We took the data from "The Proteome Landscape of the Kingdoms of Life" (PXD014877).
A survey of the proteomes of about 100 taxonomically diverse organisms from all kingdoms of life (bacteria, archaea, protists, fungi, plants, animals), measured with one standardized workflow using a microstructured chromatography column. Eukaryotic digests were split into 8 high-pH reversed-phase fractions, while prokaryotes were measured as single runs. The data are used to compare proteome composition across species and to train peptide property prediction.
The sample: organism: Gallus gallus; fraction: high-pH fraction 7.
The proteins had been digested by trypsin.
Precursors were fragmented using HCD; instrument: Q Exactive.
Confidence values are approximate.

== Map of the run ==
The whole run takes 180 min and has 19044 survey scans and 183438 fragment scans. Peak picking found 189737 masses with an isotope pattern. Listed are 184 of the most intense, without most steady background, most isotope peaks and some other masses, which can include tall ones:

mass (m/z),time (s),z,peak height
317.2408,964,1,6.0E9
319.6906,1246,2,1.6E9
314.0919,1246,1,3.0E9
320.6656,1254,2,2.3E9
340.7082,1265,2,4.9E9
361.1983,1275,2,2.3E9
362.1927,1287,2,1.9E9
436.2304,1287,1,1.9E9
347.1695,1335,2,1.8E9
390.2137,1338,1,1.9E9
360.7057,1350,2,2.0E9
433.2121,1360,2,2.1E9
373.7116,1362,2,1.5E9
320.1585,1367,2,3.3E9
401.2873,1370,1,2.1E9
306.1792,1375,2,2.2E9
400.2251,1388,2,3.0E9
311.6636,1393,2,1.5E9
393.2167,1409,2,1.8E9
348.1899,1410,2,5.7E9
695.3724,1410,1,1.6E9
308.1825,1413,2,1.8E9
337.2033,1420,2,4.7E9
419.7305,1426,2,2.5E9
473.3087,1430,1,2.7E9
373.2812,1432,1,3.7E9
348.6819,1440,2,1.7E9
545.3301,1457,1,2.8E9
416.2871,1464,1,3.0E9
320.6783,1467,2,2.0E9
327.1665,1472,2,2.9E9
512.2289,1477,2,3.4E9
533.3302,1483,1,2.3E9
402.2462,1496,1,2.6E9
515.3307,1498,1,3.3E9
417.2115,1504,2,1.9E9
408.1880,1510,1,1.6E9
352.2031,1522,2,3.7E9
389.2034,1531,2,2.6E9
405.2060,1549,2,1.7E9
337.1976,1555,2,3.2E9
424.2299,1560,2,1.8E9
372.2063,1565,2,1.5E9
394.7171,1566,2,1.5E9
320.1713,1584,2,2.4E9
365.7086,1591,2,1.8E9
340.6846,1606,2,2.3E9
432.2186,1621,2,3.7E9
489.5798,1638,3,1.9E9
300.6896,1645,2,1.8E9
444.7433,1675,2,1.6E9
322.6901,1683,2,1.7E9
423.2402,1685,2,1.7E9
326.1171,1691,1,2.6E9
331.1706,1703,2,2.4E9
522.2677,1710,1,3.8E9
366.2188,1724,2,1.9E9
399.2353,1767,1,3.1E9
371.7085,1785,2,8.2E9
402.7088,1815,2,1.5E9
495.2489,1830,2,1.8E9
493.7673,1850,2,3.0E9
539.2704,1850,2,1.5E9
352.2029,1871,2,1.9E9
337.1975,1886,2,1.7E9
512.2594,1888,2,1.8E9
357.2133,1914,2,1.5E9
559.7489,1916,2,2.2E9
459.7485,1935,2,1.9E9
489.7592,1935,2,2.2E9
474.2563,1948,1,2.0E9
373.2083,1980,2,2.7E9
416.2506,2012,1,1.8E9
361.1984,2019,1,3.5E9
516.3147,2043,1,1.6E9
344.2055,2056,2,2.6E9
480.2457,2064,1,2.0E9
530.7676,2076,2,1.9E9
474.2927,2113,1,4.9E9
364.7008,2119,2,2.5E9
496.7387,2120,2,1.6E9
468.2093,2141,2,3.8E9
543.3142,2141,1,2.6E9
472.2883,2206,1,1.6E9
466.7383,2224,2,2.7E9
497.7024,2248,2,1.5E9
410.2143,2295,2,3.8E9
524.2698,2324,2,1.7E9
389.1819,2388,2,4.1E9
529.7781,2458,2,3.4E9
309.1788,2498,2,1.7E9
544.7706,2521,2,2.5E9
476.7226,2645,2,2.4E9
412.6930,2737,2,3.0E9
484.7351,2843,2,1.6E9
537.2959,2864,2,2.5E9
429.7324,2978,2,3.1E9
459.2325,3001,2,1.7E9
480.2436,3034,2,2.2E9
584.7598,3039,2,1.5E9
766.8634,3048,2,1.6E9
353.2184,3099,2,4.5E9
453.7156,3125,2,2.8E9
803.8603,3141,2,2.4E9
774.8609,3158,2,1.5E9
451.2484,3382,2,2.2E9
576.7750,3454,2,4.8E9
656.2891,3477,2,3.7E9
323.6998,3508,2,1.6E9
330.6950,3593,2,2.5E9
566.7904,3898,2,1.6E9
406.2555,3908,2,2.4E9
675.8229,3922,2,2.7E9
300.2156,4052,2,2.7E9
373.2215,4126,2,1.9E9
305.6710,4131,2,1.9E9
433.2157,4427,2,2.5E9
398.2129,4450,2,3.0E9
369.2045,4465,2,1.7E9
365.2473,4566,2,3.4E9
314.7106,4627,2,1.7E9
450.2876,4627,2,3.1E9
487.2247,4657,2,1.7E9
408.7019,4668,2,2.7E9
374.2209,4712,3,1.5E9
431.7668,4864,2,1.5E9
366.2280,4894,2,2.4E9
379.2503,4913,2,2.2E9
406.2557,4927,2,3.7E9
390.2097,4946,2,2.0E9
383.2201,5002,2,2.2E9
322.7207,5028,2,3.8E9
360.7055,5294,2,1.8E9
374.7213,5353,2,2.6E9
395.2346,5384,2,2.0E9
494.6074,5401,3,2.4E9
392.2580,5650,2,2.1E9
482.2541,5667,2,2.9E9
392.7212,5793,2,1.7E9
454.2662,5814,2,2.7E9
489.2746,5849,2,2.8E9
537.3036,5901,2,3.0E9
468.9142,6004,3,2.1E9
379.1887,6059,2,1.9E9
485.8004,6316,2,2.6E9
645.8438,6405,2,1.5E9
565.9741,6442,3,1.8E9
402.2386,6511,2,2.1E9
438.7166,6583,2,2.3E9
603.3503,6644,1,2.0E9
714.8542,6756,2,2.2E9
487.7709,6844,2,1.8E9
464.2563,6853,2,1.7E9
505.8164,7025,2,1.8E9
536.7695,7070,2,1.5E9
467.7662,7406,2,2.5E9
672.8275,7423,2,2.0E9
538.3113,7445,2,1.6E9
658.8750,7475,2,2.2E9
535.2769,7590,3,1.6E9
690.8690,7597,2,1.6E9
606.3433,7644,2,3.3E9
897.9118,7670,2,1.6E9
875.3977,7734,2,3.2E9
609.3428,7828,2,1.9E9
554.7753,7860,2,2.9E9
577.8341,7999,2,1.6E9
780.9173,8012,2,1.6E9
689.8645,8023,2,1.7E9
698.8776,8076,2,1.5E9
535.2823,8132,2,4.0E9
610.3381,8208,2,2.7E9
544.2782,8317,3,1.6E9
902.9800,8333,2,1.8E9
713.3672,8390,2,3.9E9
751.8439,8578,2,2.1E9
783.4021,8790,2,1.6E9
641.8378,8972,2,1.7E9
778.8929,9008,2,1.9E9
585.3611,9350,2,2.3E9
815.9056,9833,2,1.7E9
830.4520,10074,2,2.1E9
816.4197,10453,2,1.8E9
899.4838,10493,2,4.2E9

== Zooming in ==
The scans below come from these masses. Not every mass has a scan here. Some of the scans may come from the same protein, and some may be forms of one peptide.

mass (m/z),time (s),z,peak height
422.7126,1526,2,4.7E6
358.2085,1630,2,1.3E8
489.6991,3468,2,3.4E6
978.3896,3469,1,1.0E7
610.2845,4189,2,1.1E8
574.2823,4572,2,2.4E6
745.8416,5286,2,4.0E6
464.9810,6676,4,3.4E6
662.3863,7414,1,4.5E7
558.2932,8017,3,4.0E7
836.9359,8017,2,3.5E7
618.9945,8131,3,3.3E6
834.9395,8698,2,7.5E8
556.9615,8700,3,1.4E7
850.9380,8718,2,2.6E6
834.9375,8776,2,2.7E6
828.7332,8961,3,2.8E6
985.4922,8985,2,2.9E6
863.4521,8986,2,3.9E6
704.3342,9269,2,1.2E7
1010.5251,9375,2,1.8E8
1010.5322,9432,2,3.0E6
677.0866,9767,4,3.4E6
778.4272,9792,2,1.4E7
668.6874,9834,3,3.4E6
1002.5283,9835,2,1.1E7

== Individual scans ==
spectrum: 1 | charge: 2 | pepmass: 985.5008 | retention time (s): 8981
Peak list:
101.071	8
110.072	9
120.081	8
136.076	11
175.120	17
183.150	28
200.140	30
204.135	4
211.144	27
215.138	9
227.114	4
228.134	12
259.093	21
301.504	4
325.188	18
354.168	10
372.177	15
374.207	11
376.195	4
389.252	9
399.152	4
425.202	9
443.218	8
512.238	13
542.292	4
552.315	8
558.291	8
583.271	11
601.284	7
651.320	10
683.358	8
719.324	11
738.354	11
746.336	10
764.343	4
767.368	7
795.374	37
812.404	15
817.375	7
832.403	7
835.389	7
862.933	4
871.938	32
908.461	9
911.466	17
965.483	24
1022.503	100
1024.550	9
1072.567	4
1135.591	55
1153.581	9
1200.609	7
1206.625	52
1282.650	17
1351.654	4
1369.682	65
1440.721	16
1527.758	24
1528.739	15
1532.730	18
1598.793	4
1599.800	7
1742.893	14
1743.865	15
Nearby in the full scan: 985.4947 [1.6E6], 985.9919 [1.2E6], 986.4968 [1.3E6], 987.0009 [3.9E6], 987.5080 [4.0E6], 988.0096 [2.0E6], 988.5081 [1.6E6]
Annotation:
imm. Y: 136.08
a2: 200.14
y2: 204.14
b2: 228.13
b3: 325.19
int EEI-H2O: 354.17
int EEI: 372.18
int PIY: 374.21
y3: 389.25
y4: 552.32
y5: 683.36
int PIYSEE: 719.32
y6-NH3: 795.37
y6: 812.40
y14-H2O++: 862.93
y14++: 871.94
y7: 911.47
y8: 1024.55
y9-H2O: 1135.59
y9: 1153.58
y10: 1282.65
y11-H2O: 1351.65
y11: 1369.68
y12: 1532.73
Candidate sequences:
1) NLPIYSEEIVEMYK(cam)GK: medium
Source protein: Myosin-9 (MYH9, P14105), if the peptide is right

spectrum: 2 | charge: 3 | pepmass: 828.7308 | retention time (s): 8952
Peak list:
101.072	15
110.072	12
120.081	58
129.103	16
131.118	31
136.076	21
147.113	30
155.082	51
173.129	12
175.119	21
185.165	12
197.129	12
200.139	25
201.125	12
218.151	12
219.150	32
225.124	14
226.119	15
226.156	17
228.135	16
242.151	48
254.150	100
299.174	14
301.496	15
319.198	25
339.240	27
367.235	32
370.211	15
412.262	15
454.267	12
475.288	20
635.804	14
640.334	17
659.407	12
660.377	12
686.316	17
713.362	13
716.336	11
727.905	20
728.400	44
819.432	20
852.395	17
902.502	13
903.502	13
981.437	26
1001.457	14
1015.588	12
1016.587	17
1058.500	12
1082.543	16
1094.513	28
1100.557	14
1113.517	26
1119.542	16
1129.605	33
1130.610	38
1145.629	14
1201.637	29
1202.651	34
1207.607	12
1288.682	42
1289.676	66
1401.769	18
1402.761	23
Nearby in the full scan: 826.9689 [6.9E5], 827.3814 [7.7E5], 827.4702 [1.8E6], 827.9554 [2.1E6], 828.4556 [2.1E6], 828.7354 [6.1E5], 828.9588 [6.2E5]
Annotation:
imm. Q: 101.07
imm. H: 110.07
imm. F: 120.08
imm. Y: 136.08
y1: 175.12
b2-NH3: 225.12
b2: 242.15
b3: 370.21
y6: 852.40
y7: 981.44
y15++: 1001.46
y8: 1094.51
b9-NH3: 1113.52
y9: 1207.61
Candidate sequences:
1) LQQLFN(deam)HTM(ox)FILEQEEYQR: fairly high
Source protein: a variant or close relative of Myosin-9 (MYH9, P14105)

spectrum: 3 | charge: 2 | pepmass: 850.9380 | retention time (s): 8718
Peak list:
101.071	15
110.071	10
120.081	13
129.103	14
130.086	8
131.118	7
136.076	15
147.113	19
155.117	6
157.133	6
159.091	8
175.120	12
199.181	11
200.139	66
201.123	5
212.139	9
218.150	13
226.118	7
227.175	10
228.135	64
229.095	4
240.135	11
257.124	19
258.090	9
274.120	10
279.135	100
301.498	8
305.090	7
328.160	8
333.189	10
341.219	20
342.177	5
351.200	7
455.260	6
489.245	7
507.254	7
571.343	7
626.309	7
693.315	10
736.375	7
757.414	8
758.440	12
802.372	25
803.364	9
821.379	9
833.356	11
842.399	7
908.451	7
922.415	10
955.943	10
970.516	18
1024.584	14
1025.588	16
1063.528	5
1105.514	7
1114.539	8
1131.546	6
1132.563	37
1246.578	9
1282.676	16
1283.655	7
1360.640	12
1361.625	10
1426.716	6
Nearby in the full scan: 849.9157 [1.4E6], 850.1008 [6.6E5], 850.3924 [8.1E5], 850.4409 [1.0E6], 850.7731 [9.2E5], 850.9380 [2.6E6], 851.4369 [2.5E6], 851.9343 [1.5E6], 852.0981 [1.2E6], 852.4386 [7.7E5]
Annotation:
imm. Q: 101.07
y1-H2O: 129.10
y1-NH3: 130.09
y1: 147.11
imm. W: 159.09
a2: 200.14
y2-NH3: 201.12
y2: 218.15
b2: 228.14
b3: 341.22
int INN: 342.18
b4: 455.26
y4-H2O: 489.25
y4: 507.25
y6: 693.32
y7-H2O: 803.36
y7: 821.38
y8: 922.42
y10-H2O: 1114.54
y10: 1132.56
y12: 1360.64
Candidate sequences:
1) NIINNPLTQADW(diox)AAK: fairly high
Source protein: Myosin-9 (MYH9, P14105)

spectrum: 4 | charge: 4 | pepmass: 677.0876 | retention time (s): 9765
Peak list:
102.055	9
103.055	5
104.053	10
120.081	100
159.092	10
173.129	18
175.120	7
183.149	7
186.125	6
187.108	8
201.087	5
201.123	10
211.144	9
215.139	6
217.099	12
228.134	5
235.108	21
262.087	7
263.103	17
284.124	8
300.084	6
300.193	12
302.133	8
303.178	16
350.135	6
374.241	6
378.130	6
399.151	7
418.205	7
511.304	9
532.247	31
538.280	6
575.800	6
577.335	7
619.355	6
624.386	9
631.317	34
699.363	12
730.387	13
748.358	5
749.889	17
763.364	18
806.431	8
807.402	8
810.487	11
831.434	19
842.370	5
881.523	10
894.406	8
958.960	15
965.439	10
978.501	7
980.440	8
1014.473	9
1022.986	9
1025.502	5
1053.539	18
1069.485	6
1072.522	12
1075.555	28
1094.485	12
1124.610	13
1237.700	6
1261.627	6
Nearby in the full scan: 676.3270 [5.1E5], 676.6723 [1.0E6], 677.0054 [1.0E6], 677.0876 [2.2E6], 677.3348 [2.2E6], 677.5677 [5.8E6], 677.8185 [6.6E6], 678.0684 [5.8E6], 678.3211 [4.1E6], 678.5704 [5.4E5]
Annotation:
imm. E: 102.06
imm. M: 104.05
imm. F: 120.08
int SV: 187.11
int AE: 201.09
int LT: 215.14
b2-H2O: 217.10
int LN: 228.13
b2: 235.11
int TC(cam): 262.09
int SVL: 300.19
y3: 374.24
y4: 511.30
y11++: 619.36
y5: 624.39
b5-NH3: 631.32
y12++: 699.36
y13++: 749.89
b6: 763.36
y14++: 806.43
y7: 810.49
y8: 881.52
b7: 894.41
b8: 965.44
b9: 1094.49
y10: 1124.61
y11: 1237.70
Candidate sequences:
1) FSK(cam)VEDMAELTC(cam)LNEASVLHNLK: medium
2) FSKVE(cam)DMAELTC(cam)LNEASVLHNLK: very low
Positional isomers that this scan does not fully resolve.
Source protein: Myosin-9 (MYH9, P14105) (or a close relative), if the peptide is right

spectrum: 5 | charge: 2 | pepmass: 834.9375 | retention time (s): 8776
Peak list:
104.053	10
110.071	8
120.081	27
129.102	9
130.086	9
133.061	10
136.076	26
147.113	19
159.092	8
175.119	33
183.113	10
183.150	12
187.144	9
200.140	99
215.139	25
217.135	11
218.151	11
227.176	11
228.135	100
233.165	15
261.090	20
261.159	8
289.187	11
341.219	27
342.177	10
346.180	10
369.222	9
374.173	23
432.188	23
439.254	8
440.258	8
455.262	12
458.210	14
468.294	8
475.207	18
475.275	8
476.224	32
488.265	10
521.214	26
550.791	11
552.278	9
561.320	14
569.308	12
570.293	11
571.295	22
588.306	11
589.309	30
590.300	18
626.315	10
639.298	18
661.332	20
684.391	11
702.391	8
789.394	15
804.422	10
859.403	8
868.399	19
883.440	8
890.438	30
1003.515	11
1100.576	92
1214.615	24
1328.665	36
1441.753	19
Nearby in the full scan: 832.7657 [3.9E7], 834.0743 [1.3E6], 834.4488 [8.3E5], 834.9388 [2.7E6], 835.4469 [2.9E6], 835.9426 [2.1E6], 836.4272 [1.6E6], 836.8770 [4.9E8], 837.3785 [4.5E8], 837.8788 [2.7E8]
Relative to scan 3, this peptide measures about 32.00 Da lighter. The peaks in common include that scan's b2, b3, b4, y1 and y2. Moved by the same mass: scan 3's y7 to 789.39, y10 to 1100.58, y12 to 1328.67.
Annotation:
y1-H2O: 129.10
y1-NH3: 130.09
y1: 147.11
imm. W: 159.09
int LT-CO: 187.14
a2: 200.14
int LT: 215.14
y2: 218.15
int II: 227.18
b2: 228.14
y3: 289.19
b3: 341.22
int INN: 342.18
b4: 455.26
y4: 475.28
y10++: 550.79
b5-NH3: 552.28
b5: 569.31
y5: 590.30
int PLTQAD: 626.32
y6: 661.33
y7: 789.39
y8: 890.44
y9: 1003.52
y10: 1100.58
y11: 1214.62
y12: 1328.67
y13: 1441.75
Candidate sequences:
1) NIINNPLTQADWAAK: high
Source protein: Myosin-9 (MYH9, P14105)

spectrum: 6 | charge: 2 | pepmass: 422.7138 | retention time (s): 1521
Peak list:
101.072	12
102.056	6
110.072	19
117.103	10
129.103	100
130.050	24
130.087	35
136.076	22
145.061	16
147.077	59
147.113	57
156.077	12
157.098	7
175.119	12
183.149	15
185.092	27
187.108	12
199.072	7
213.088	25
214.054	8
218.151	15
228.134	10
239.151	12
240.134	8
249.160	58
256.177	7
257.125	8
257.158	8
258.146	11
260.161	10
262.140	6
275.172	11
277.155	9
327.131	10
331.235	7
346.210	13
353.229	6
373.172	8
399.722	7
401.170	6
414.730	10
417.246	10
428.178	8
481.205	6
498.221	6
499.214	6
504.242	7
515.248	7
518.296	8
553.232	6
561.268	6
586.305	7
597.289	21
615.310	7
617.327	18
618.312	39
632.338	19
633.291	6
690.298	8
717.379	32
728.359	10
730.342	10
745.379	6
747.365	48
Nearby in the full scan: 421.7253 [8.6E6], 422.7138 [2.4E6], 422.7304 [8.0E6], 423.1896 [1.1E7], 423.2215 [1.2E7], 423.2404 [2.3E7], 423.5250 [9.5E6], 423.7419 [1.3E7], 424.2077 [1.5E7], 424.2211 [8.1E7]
Annotation:
imm. Q: 101.07
y1-H2O: 129.10
y1-NH3: 130.09
y1: 147.11
a2: 185.09
b2: 213.09
y2-NH3: 258.15
y2: 275.17
b3: 327.13
y3: 346.21
y4: 417.25
b4: 428.18
b5-H2O: 481.21
b5: 499.21
y5: 518.30
b6-NH3: 553.23
y6-NH3: 615.31
y6: 632.34
y7-NH3: 730.34
y7: 747.37
Candidate sequences:
1) PDNTAAQK: fairly high
Source protein: Myosin-9 (MYH9, P14105) (or a close relative)

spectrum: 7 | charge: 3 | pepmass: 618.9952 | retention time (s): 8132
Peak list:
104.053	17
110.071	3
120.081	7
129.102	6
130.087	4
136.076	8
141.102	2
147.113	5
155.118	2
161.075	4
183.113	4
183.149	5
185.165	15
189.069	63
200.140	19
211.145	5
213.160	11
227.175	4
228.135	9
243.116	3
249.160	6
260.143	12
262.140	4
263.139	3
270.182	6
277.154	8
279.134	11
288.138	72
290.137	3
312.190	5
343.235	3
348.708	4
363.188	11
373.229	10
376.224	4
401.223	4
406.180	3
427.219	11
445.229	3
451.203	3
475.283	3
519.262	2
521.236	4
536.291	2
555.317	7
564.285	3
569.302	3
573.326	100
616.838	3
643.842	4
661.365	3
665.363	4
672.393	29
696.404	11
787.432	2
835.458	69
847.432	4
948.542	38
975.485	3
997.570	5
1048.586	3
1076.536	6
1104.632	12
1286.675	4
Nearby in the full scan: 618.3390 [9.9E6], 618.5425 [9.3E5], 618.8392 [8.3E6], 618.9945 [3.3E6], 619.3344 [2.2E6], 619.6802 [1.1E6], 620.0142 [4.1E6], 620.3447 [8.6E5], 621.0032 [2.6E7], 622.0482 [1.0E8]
Annotation:
y1-H2O: 129.10
y1-NH3: 130.09
y1: 147.11
a2: 200.14
b2: 228.14
y4: 475.28
b5: 569.30
y11++: 643.84
y5: 661.37
y7: 847.43
y8: 975.49
y9: 1076.54
y11: 1286.68
Candidate sequences:
1) NIINNPLTQADWAAK(cm)K: low
Source protein: Myosin-9 (MYH9, P14105), if the peptide is right

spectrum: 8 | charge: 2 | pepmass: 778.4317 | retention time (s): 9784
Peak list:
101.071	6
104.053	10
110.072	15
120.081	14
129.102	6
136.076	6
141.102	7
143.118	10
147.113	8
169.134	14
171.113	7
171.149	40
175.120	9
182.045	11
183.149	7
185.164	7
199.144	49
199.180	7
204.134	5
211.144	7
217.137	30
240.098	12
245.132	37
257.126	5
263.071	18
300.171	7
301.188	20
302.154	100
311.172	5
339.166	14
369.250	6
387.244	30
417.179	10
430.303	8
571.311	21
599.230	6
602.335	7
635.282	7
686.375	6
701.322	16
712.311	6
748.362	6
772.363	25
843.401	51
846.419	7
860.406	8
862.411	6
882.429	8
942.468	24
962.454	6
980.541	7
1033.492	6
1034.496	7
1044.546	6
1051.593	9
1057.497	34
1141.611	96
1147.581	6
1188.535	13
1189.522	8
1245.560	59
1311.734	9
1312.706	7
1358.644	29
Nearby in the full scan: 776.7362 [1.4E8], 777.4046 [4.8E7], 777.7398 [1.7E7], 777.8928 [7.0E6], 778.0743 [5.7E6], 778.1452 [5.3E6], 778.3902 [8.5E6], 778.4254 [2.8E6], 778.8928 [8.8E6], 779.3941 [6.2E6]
Annotation:
imm. Q: 101.07
imm. M: 104.05
y1-H2O: 129.10
y1: 147.11
a2: 217.14
b2: 245.13
b3: 302.15
y4: 430.30
y10++: 571.31
int PDEEQ: 599.23
int PDEEQI: 712.31
y10: 1141.61
Candidate sequences:
1) IMGIPDEEQIGLLK: fairly high
Source protein: Myosin-9 (MYH9, P14105)
Likely co-fragmented peptide: VVIGMDVAASEFYR, 2+, precursor 778.89. Ions: y1 175.12, b2 199.14, b4 369.25, y5 701.32, y6 772.36, y7 843.40, y8 942.47, y9 1057.50, y10 1188.54, y11 1245.56, y12 1358.64

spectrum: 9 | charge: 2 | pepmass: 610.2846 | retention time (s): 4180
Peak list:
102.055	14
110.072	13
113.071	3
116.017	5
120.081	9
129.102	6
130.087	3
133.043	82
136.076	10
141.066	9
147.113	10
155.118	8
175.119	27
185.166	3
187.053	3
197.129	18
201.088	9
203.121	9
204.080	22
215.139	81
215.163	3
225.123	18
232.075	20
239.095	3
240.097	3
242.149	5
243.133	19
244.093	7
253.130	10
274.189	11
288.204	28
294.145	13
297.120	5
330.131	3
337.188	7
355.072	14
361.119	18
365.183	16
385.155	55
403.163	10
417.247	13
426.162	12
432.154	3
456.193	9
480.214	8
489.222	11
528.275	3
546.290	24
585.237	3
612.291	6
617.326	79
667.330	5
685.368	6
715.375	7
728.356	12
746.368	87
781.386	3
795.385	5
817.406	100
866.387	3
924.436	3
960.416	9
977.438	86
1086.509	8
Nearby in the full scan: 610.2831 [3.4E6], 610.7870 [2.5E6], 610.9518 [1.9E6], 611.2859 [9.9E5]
Annotation:
a1: 102.06
imm. C(cam): 133.04
y1: 175.12
int AE: 201.09
int C(cam)A-CO: 204.08
a2: 215.14
b2-H2O: 225.12
int C(cam)A: 232.08
b2: 243.13
y2: 288.20
int EAE: 330.13
int C(cam)AE: 361.12
b3-H2O: 385.16
b3: 403.16
y3: 417.25
int C(cam)AEA: 432.15
b4-H2O: 456.19
y8-H2O++: 480.21
y8++: 489.22
y4-H2O: 528.28
y4: 546.29
b5-H2O: 585.24
y5: 617.33
y6-H2O: 728.36
y6: 746.37
y7: 817.41
y8-NH3: 960.42
y8: 977.44
Candidate sequences:
1) ELC(cam)AEAEEIR: low
2) ELC(cam)AEAEELR: low
Leucine and isoleucine cannot be told apart here.
Source protein: Myosin-9 (MYH9, P14105)

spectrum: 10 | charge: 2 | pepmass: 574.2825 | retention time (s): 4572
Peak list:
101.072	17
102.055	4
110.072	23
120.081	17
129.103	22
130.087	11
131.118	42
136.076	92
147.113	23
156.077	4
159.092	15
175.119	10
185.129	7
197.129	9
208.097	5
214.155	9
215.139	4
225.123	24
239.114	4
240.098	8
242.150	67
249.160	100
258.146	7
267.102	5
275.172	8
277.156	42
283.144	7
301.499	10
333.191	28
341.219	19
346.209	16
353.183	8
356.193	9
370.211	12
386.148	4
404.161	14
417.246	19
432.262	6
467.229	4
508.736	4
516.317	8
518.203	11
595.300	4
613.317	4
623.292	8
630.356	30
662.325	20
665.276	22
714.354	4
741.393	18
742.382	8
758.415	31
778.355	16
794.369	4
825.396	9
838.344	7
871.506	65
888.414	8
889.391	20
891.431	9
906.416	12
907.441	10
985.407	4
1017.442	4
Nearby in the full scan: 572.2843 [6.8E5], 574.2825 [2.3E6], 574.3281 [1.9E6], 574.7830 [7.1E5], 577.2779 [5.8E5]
Annotation:
imm. Q: 101.07
y1-CH4SO: 102.06
imm. H: 110.07
imm. F: 120.08
a2: 214.16
b2-NH3: 225.12
b2: 242.15
y2: 267.10
b3-NH3: 353.18
b3: 370.21
y3-H2O: 386.15
y3: 404.16
y8-H2O++: 508.74
y4: 518.20
b5: 630.36
y5: 665.28
y6-CH4SO: 714.35
y6: 778.36
y7-H2O: 888.41
y7-NH3: 889.39
y7: 906.42
y8-NH3: 1017.44
Candidate sequences:
1) LQQLFNHTM(ox): high
Source protein: Myosin-9 (MYH9, P14105) (or a close relative)

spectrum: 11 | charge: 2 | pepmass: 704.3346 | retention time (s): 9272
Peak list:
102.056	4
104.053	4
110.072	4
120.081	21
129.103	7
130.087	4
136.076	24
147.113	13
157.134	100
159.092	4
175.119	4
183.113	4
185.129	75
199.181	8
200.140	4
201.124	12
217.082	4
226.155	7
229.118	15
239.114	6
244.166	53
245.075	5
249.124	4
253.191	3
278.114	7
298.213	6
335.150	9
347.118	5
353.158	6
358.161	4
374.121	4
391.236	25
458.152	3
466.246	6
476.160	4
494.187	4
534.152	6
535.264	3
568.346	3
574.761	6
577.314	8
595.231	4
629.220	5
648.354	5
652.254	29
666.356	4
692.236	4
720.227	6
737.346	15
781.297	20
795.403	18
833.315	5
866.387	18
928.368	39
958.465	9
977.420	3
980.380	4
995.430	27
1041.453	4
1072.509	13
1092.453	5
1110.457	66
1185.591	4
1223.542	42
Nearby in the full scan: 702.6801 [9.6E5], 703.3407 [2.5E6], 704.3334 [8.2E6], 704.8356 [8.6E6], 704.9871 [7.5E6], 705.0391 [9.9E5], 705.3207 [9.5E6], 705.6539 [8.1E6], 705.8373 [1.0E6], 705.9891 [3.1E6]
Annotation:
imm. E: 102.06
imm. F: 120.08
y1-H2O: 129.10
y1-NH3: 130.09
y1: 147.11
a2: 157.13
imm. W: 159.09
b2: 185.13
int LD-CO: 201.12
y2-H2O: 226.16
int LD: 229.12
y2: 244.17
b3: 298.21
int C(cam)W: 347.12
int LDE: 358.16
int DEE: 374.12
y3: 391.24
int EC(cam)W-H2O: 458.15
int EC(cam)W: 476.16
int C(cam)WF: 494.19
int DEEC(cam): 534.15
y4: 577.31
y5: 737.35
y6: 866.39
y7-H2O: 977.42
y7: 995.43
y8-H2O: 1092.45
y8: 1110.46
y9: 1223.54
Candidate sequences:
1) ALLDEEC(cam)WFPK: high
Source protein: Myosin-9 (MYH9, P14105) (or a close relative)

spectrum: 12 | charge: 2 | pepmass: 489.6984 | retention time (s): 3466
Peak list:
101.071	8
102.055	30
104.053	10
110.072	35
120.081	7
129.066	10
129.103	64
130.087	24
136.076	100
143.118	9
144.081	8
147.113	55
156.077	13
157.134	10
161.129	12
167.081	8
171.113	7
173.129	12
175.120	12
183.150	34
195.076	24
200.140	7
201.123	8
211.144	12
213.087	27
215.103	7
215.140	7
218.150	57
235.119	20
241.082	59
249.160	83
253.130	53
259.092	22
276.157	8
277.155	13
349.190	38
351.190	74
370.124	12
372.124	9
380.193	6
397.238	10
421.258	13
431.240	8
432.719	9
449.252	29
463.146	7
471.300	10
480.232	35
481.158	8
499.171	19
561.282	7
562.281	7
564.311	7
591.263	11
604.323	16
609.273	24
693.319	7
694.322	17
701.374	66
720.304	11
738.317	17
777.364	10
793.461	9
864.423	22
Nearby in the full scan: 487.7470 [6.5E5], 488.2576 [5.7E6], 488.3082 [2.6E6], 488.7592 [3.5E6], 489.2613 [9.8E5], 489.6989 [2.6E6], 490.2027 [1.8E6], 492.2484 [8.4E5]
Annotation:
imm. Q: 101.07
imm. E: 102.06
imm. M: 104.05
y1-H2O: 129.10
y1-NH3: 130.09
y1: 147.11
y2-H2O: 200.14
y2-NH3: 201.12
a2: 213.09
y2: 218.15
b2: 241.08
y3: 349.19
b3: 370.12
y4: 480.23
b4-H2O: 481.16
b4: 499.17
y5-H2O: 591.26
y5: 609.27
y6-H2O: 720.30
y6: 738.32
Candidate sequences:
1) (pyro)-QEEEMMAK: high
Source protein: Myosin-9 (MYH9, P14105)

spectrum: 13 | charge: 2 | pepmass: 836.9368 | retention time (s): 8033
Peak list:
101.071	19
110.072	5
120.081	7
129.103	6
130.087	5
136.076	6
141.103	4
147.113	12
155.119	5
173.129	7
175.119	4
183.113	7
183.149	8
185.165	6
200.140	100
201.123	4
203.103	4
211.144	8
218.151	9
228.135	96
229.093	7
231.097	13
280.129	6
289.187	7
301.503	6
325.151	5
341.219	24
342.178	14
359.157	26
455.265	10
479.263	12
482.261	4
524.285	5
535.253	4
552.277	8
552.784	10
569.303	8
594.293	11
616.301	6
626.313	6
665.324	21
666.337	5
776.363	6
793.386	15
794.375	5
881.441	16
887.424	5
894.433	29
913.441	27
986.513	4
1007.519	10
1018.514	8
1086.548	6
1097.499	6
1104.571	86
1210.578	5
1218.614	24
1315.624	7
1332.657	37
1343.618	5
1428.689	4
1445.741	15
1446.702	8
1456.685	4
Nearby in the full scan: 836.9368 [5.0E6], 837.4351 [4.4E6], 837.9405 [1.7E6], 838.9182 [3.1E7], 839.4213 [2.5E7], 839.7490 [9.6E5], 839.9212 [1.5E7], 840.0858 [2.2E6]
Relative to scan 5, the neutral mass is about 4.00 Da heavier. Shared peaks include that scan's b2, b3, b4, b5, y1, y2 and y3. Shifted by that mass: that scan's y4 to 479.26, y5 to 594.29, y6 to 665.32, y7 to 793.39, y8 to 894.43.
Annotation:
imm. Q: 101.07
y1-H2O: 129.10
y1-NH3: 130.09
y1: 147.11
int PL-CO: 183.15
a2: 200.14
y2-NH3: 201.12
int PL: 211.14
y2: 218.15
b2: 228.14
int NN: 229.09
y3: 289.19
b3: 341.22
int INN: 342.18
b4: 455.27
y4: 479.26
b5-NH3: 552.28
y10++: 552.78
b5: 569.30
y5: 594.29
int PLTQAD: 626.31
y6: 665.32
y7-NH3: 776.36
y7: 793.39
y8: 894.43
y9: 1007.52
y10: 1104.57
y11: 1218.61
y12-NH3: 1315.62
y12: 1332.66
y13: 1445.74
Candidate sequences:
1) NIINNPLTQADW(kyn)AAK: fairly high
Source protein: Myosin-9 (MYH9, P14105)

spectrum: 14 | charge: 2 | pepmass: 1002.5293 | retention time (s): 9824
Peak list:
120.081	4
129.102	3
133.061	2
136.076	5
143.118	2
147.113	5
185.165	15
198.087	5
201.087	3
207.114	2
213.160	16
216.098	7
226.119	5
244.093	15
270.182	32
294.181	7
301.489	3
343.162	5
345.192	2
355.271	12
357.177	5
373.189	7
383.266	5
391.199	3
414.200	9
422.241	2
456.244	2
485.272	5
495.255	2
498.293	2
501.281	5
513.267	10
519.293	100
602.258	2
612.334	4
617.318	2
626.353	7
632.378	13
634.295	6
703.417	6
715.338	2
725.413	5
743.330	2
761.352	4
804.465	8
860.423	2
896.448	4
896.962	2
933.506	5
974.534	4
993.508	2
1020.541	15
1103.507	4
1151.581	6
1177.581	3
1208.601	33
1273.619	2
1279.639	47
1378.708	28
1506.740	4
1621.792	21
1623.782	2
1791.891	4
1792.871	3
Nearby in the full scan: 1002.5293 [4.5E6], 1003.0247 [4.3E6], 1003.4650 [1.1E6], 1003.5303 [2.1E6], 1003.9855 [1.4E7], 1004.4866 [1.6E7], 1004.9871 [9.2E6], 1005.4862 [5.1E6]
Annotation:
imm. F: 120.08
y1-H2O: 129.10
y1: 147.11
a2: 185.17
b2: 213.16
int DQ-CO: 216.10
int PGA: 226.12
int DQ: 244.09
b3: 270.18
y2: 294.18
int DQV: 343.16
a4: 355.27
int LDQ: 357.18
int PGAF: 373.19
b4: 383.27
int GLDQ: 414.20
y4: 422.24
int LDQV: 456.24
b5: 498.29
y5: 519.29
b6: 626.35
y6: 632.38
y7: 703.42
b7: 725.41
y8: 804.47
y18++: 896.45
y9: 933.51
y10: 1020.54
y11: 1151.58
y12: 1208.60
y13: 1279.64
y14: 1378.71
y16: 1621.79
y18: 1791.89
Candidate sequences:
1) IVGLDQVAGMSETALPGAFK: high
Source protein: Myosin-9 (MYH9, P14105)

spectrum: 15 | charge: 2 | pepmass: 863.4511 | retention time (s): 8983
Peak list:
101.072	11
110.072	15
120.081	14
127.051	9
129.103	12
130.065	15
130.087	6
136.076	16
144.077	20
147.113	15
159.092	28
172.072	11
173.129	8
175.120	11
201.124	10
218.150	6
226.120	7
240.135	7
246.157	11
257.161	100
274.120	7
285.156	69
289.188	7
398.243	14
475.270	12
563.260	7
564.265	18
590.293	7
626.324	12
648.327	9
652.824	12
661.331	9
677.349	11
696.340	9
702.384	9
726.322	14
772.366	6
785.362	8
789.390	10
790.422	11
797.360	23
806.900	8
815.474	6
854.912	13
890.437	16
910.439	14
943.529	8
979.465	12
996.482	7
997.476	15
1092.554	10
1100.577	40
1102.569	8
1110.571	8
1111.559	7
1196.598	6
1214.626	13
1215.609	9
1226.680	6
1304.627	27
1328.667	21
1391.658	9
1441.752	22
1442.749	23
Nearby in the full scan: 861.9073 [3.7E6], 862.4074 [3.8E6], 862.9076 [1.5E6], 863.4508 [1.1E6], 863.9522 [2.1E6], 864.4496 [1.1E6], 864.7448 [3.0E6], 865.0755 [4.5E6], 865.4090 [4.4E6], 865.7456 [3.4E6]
Against scan 5, this peptide measures about 57.03 Da heavier. The peaks in common include scan 5's y5, y6, y7, y8, y10, y11, y12 and y13. Moved by the same mass: scan 5's b2 to 285.16, b3 to 398.24, b5 to 626.32.
Annotation:
imm. Q: 101.07
y1-H2O: 129.10
y1-NH3: 130.09
a1: 144.08
y1: 147.11
imm. W: 159.09
b1: 172.07
y2-NH3: 201.12
y2: 218.15
a2: 257.16
b2: 285.16
y3: 289.19
b3: 398.24
y4: 475.27
y5: 590.29
b5: 626.32
y6: 661.33
y7-NH3: 772.37
y7: 789.39
y8: 890.44
y10: 1100.58
y11-H2O: 1196.60
y11: 1214.63
y12: 1328.67
y13: 1441.75
y13 M+1: 1442.75
Candidate sequences:
1) (cam)-NIINNPLTQADWAAK: fairly high
Source protein: Myosin-9 (MYH9, P14105)

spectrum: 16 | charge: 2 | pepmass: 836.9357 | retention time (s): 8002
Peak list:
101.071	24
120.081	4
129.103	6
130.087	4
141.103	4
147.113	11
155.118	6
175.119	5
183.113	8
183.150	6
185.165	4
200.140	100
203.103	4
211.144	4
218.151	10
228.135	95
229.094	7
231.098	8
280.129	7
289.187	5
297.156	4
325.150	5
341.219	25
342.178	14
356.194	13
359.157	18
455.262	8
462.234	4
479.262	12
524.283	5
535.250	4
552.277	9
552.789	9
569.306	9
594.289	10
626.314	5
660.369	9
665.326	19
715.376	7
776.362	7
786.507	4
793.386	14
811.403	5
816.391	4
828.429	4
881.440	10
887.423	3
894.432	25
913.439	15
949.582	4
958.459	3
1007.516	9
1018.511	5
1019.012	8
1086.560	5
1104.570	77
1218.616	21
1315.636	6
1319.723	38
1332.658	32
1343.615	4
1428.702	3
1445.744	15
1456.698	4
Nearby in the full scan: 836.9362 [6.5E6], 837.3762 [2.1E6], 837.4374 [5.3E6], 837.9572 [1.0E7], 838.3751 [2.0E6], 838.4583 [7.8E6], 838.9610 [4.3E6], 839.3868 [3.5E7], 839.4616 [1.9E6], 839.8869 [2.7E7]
Same precursor as scan 13. Recurring here: that scan's y7, y8, y9, y10, y10++, y11, y12 and y13.
Annotation:
imm. Q: 101.07
y1-H2O: 129.10
y1-NH3: 130.09
y1: 147.11
int PL-CO: 183.15
a2: 200.14
int PL: 211.14
y2: 218.15
b2: 228.14
int NN: 229.09
y3: 289.19
b3: 341.22
int INN: 342.18
b4: 455.26
y4-NH3: 462.23
y4: 479.26
b5-NH3: 552.28
y10++: 552.79
b5: 569.31
y5: 594.29
int PLTQAD: 626.31
y6: 665.33
y7-NH3: 776.36
y7: 793.39
p-NH3++: 828.43
y8: 894.43
y9: 1007.52
y10-H2O: 1086.56
y10: 1104.57
y11: 1218.62
y12-NH3: 1315.64
y12: 1332.66
y13-NH3: 1428.70
y13: 1445.74
Candidate sequences:
1) NIINNPLTQADW(kyn)AAK: fairly high
Source protein: Myosin-9 (MYH9, P14105)

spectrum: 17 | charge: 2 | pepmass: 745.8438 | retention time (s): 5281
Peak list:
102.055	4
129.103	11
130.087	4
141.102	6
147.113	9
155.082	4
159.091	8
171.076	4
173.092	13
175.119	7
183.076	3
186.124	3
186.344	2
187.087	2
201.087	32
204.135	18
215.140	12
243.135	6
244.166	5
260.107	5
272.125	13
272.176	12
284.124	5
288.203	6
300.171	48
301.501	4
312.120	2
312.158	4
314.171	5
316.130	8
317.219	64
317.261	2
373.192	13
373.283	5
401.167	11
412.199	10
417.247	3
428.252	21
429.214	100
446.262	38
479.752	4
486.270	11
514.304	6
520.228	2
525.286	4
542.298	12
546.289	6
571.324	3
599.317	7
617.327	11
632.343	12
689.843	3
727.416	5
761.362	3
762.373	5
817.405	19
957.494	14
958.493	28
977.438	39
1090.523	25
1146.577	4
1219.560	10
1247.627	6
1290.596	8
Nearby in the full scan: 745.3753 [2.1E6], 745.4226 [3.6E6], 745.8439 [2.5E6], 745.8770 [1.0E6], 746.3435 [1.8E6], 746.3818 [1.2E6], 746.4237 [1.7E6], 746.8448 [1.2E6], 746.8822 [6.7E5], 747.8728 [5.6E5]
Annotation:
imm. E: 102.06
a2: 173.09
y1: 175.12
b2-H2O: 183.08
b2: 201.09
b3: 272.13
y2: 288.20
int AEL: 314.17
b4: 401.17
y3: 417.25
y4: 546.29
y5-H2O: 599.32
y5: 617.33
y7: 817.41
y8: 977.44
y9: 1090.52
y10: 1219.56
y11: 1290.60
Candidate sequences:
1) AEAELC(cam)AEAEEIR: high
Source protein: Myosin-9 (MYH9, P14105)

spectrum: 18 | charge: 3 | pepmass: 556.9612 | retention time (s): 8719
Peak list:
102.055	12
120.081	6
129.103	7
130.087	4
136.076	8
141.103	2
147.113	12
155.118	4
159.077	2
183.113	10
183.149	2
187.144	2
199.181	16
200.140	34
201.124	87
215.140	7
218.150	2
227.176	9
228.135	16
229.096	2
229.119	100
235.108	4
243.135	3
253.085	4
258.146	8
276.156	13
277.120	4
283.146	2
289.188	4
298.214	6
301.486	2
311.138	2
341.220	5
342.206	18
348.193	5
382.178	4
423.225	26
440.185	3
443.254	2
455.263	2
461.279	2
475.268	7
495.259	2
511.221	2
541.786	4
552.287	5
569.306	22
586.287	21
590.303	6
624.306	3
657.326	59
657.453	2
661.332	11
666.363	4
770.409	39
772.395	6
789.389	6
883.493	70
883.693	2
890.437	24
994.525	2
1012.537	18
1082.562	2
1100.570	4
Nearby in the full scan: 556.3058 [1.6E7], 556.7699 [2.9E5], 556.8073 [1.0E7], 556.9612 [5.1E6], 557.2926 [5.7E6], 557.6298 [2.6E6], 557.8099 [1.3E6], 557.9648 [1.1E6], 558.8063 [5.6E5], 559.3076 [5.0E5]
The same neutral mass as scan 5, in a different charge state. Shared peaks include that scan's y1, y2, y3, y4, y6, y7, y8 and y10.
Annotation:
y1-H2O: 129.10
y1-NH3: 130.09
y1: 147.11
a2: 200.14
y2-NH3: 201.12
y2: 218.15
b2: 228.14
y3: 289.19
b3: 341.22
b4: 455.26
y4: 475.27
y10-H2O++: 541.79
b5: 569.31
y6: 661.33
b6: 666.36
y7: 789.39
y8: 890.44
y10-H2O: 1082.56
y10: 1100.57
Candidate sequences:
1) NIINNPLTQADWAAK: high
Source protein: Myosin-9 (MYH9, P14105)
Likely co-fragmented peptide: VELIAYFEK, 2+, precursor 556.31. Ions: b2 229.12, y2 276.16, y3 423.23, y4 586.29, y5 657.33, y6 770.41, y7 883.49, y8 1012.54

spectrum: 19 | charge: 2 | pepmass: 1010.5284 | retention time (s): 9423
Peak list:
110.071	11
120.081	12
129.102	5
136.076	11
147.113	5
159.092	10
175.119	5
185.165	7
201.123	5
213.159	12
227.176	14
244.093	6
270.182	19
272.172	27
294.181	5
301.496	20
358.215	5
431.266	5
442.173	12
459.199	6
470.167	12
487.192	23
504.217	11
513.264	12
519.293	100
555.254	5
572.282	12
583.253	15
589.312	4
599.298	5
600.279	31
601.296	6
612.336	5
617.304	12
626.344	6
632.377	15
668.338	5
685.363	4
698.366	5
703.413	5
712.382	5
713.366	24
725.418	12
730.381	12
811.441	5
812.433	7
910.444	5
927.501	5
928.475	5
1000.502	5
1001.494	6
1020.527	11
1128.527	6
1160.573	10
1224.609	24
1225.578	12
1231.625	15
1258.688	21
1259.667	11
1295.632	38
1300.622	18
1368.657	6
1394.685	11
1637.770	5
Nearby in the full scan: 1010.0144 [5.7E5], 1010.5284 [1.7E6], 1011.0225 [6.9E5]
Against scan 14, the neutral mass is about 16.00 Da heavier. Recurring here: that scan's b6, b7, y1, y2, y5, y6, y7 and y10. Shifted by that mass: scan 14's y12 to 1224.61, y13 to 1295.63, y14 to 1394.69, y16 to 1637.77.
Annotation:
imm. F: 120.08
y1-H2O: 129.10
y1: 147.11
a2: 185.17
b2: 213.16
b3: 270.18
y2: 294.18
y5: 519.29
b6: 626.34
y6: 632.38
y7: 703.41
b7: 725.42
b10: 1000.50
y10: 1020.53
y12: 1224.61
y13-CH4SO: 1231.63
y13: 1295.63
b13-NH3: 1300.62
y14: 1394.69
y16: 1637.77
Candidate sequences:
1) IVGLDQVAGM(ox)SETALPGAFK: high
Source protein: Myosin-9 (MYH9, P14105)

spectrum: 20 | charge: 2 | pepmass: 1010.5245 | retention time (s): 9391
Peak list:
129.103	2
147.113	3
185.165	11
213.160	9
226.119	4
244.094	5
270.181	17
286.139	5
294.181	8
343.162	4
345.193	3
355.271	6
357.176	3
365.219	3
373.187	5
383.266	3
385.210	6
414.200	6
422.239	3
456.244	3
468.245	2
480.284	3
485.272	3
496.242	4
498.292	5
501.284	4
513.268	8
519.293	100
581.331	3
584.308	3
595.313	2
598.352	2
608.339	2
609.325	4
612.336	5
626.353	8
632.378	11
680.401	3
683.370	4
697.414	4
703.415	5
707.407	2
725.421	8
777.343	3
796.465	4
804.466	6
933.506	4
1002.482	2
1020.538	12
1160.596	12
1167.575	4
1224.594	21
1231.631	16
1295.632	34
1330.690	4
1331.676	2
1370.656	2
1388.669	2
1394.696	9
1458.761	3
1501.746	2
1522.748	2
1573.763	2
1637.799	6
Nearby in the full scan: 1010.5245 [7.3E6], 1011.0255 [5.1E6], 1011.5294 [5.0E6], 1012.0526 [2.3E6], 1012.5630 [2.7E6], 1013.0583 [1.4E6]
The same precursor as scan 19. Recurring here: that scan's y5, y6, y7, y10, y12, y13, y14 and y16.
Annotation:
y1-H2O: 129.10
y1: 147.11
a2: 185.17
b2: 213.16
int PGA: 226.12
int DQ: 244.09
b3: 270.18
int GLD: 286.14
y2: 294.18
int DQV: 343.16
a4: 355.27
int LDQ: 357.18
y3: 365.22
int PGAF: 373.19
b4: 383.27
int VGLD: 385.21
int GLDQ: 414.20
y4: 422.24
int LDQV: 456.24
b5-H2O: 480.28
b5: 498.29
y5: 519.29
a6: 598.35
b6-H2O: 608.34
b6-NH3: 609.33
b6: 626.35
y6: 632.38
y7: 703.42
b7-H2O: 707.41
b7: 725.42
b8: 796.47
y8: 804.47
y9: 933.51
y10: 1020.54
y12-CH4SO: 1160.60
y11: 1167.58
y12: 1224.59
y13-CH4SO: 1231.63
y13: 1295.63
b14-H2O: 1370.66
b14: 1388.67
y14: 1394.70
y15-CH4SO: 1458.76
b15: 1501.75
y15: 1522.75
y16: 1637.80
Candidate sequences:
1) IVGLDQVAGM(ox)SETALPGAFK: high
Source protein: Myosin-9 (MYH9, P14105)

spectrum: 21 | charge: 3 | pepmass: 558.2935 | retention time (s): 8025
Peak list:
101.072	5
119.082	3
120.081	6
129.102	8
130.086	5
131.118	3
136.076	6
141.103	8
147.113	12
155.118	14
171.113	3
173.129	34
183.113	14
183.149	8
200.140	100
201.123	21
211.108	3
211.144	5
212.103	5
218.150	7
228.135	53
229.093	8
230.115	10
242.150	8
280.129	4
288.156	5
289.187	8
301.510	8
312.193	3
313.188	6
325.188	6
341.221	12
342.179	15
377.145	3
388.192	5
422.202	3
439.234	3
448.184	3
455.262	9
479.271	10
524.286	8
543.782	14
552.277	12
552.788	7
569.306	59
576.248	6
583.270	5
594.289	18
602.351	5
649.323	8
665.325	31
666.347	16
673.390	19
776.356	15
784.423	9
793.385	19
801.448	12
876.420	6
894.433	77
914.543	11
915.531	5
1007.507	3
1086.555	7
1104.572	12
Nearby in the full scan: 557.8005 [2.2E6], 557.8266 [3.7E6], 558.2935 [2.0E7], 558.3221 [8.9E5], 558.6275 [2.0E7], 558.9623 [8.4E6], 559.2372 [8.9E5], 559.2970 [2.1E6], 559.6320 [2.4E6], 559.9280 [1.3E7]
The same neutral mass as scan 13, at another charge and at about the same time. The peaks in common include scan 13's y3, y5, y6, y7, y8, y9, y10 and y10++.
Annotation:
imm. Q: 101.07
y1-H2O: 129.10
y1-NH3: 130.09
y1: 147.11
int PL-CO: 183.15
a2: 200.14
y2-NH3: 201.12
b2-NH3: 211.11
int PL: 211.14
int NP: 212.10
y2: 218.15
b2: 228.14
int NN: 229.09
int TQ: 230.12
y3: 289.19
int PLT: 312.19
int NPL: 325.19
b3: 341.22
int INN: 342.18
int ADW(kyn): 377.15
y7-H2O++: 388.19
int INNP: 439.23
int ADW(kyn)A: 448.18
b4: 455.26
y10-H2O++: 543.78
b5-NH3: 552.28
y10++: 552.79
b5: 569.31
y5: 594.29
y6: 665.33
y7-NH3: 776.36
y7: 793.39
y8-H2O: 876.42
y8: 894.43
y9: 1007.51
y10-H2O: 1086.56
y10: 1104.57
Candidate sequences:
1) NIINNPLTQADW(kyn)AAK: fairly high
Source protein: Myosin-9 (MYH9, P14105)

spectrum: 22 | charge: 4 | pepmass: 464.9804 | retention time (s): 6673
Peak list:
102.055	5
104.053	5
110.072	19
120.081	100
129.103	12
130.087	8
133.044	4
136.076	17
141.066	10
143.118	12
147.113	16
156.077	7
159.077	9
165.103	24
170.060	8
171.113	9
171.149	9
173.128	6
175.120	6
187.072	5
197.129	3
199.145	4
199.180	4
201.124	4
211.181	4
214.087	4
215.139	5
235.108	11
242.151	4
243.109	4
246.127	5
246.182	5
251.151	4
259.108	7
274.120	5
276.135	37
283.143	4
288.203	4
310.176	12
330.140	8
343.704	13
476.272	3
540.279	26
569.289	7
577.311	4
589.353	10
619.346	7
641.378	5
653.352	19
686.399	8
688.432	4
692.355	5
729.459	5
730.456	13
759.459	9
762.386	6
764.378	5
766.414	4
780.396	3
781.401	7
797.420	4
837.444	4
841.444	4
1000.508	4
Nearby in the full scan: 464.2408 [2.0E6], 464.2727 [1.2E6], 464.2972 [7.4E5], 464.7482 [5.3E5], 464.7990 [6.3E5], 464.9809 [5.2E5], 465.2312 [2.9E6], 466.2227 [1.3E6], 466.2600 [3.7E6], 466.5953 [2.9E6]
Annotation:
imm. H: 110.07
imm. F: 120.08
y1-H2O: 129.10
y1-NH3: 130.09
imm. C(cam): 133.04
imm. Y: 136.08
y1: 147.11
a2: 159.08
b2: 187.07
y2: 310.18
y9++: 569.29
y5-NH3: 692.36
y12++: 762.39
y6: 766.41
y7: 837.44
y8: 1000.51
Candidate sequences:
1) ADFC(cam)IIHYAGK(cam)VDYK: medium
Source protein: Myosin-9 (MYH9, P14105) (or a close relative), if the peptide is right

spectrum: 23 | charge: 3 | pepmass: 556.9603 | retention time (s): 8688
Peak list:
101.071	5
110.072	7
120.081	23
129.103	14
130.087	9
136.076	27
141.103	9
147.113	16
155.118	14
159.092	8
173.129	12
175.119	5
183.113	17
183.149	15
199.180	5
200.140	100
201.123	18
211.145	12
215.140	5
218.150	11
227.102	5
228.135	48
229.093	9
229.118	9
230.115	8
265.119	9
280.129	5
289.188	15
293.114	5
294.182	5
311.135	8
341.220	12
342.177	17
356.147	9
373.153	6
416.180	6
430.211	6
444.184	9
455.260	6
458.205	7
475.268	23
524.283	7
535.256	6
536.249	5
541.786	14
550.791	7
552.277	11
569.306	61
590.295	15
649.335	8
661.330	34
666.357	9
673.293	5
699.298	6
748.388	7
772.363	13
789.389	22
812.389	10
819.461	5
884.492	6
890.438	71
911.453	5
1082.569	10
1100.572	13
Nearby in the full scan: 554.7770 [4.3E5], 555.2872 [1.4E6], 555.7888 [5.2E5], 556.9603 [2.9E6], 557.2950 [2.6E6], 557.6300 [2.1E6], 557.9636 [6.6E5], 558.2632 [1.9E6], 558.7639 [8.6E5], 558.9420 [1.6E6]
The same neutral mass as scan 5, at another charge. Recurring here: that scan's y3, y4, y5, y6, y7, y8, y10 and y10++.
Annotation:
imm. Q: 101.07
y1-H2O: 129.10
y1-NH3: 130.09
y1: 147.11
imm. W: 159.09
int PL-CO: 183.15
a2: 200.14
y2-NH3: 201.12
int PL: 211.15
int LT: 215.14
y2: 218.15
b2: 228.14
int NN: 229.09
int TQ: 230.12
y3: 289.19
b3: 341.22
int INN: 342.18
int ADW: 373.15
int TQAD: 416.18
b4: 455.26
y4: 475.27
y10-H2O++: 541.79
y10++: 550.79
b5-NH3: 552.28
b5: 569.31
y5: 590.30
b6-NH3: 649.34
y6: 661.33
b6: 666.36
y7-NH3: 772.36
y7: 789.39
y8: 890.44
y10-H2O: 1082.57
y10: 1100.57
Candidate sequences:
1) NIINNPLTQADWAAK: high
Source protein: Myosin-9 (MYH9, P14105)

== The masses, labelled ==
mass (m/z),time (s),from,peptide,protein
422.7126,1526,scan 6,PDNTAAQK,MYH9 (or a close relative)
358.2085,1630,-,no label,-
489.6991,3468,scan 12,(pyro)-QEEEMMAK,MYH9
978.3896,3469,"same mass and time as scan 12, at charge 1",(pyro)-QEEEMMAK,MYH9
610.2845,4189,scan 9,ELC(cam)AEAEEIR (I or L uncertain),MYH9
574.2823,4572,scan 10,LQQLFNHTM(ox),MYH9 (or a close relative)
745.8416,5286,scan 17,AEAELC(cam)AEAEEIR,MYH9
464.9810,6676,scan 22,ADFC(cam)IIHYAGK(cam)VDYK (uncertain),"MYH9 (or a close relative), if the peptide is right"
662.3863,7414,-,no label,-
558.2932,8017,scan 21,NIINNPLTQADW(kyn)AAK,MYH9
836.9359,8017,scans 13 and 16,NIINNPLTQADW(kyn)AAK,MYH9
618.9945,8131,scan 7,NIINNPLTQADWAAK(cm)K (only a guess),"MYH9, if the peptide is right"
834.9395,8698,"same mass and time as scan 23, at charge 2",NIINNPLTQADWAAK,MYH9
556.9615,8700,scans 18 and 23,NIINNPLTQADWAAK,MYH9
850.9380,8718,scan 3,NIINNPLTQADW(diox)AAK,MYH9
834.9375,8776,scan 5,NIINNPLTQADWAAK,MYH9
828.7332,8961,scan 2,LQQLFN(deam)HTM(ox)FILEQEEYQR,a variant or close relative of MYH9
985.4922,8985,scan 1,NLPIYSEEIVEMYK(cam)GK (uncertain),"MYH9, if the peptide is right"
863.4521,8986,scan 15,(cam)-NIINNPLTQADWAAK,MYH9
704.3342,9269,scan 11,ALLDEEC(cam)WFPK,MYH9 (or a close relative)
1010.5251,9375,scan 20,IVGLDQVAGM(ox)SETALPGAFK,MYH9
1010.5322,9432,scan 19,IVGLDQVAGM(ox)SETALPGAFK,MYH9
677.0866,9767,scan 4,FSK(cam)VEDMAELTC(cam)LNEASVLHNLK (uncertain),"MYH9 (or a close relative), if the peptide is right"
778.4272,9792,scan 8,IMGIPDEEQIGLLK,MYH9
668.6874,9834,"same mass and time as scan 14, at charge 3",IVGLDQVAGMSETALPGAFK,MYH9
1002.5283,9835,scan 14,IVGLDQVAGMSETALPGAFK,MYH9

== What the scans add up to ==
- Scans 2, 3, 5, 6, 8, 9, 10, 11, 12, 13, 14, 15, 16, 17, 18, 19, 20, 21 and 23: 10 peptides of Myosin-9 (MYH9, P14105) or of its close relatives. Scans 1, 4, 7 and 22 may belong here too.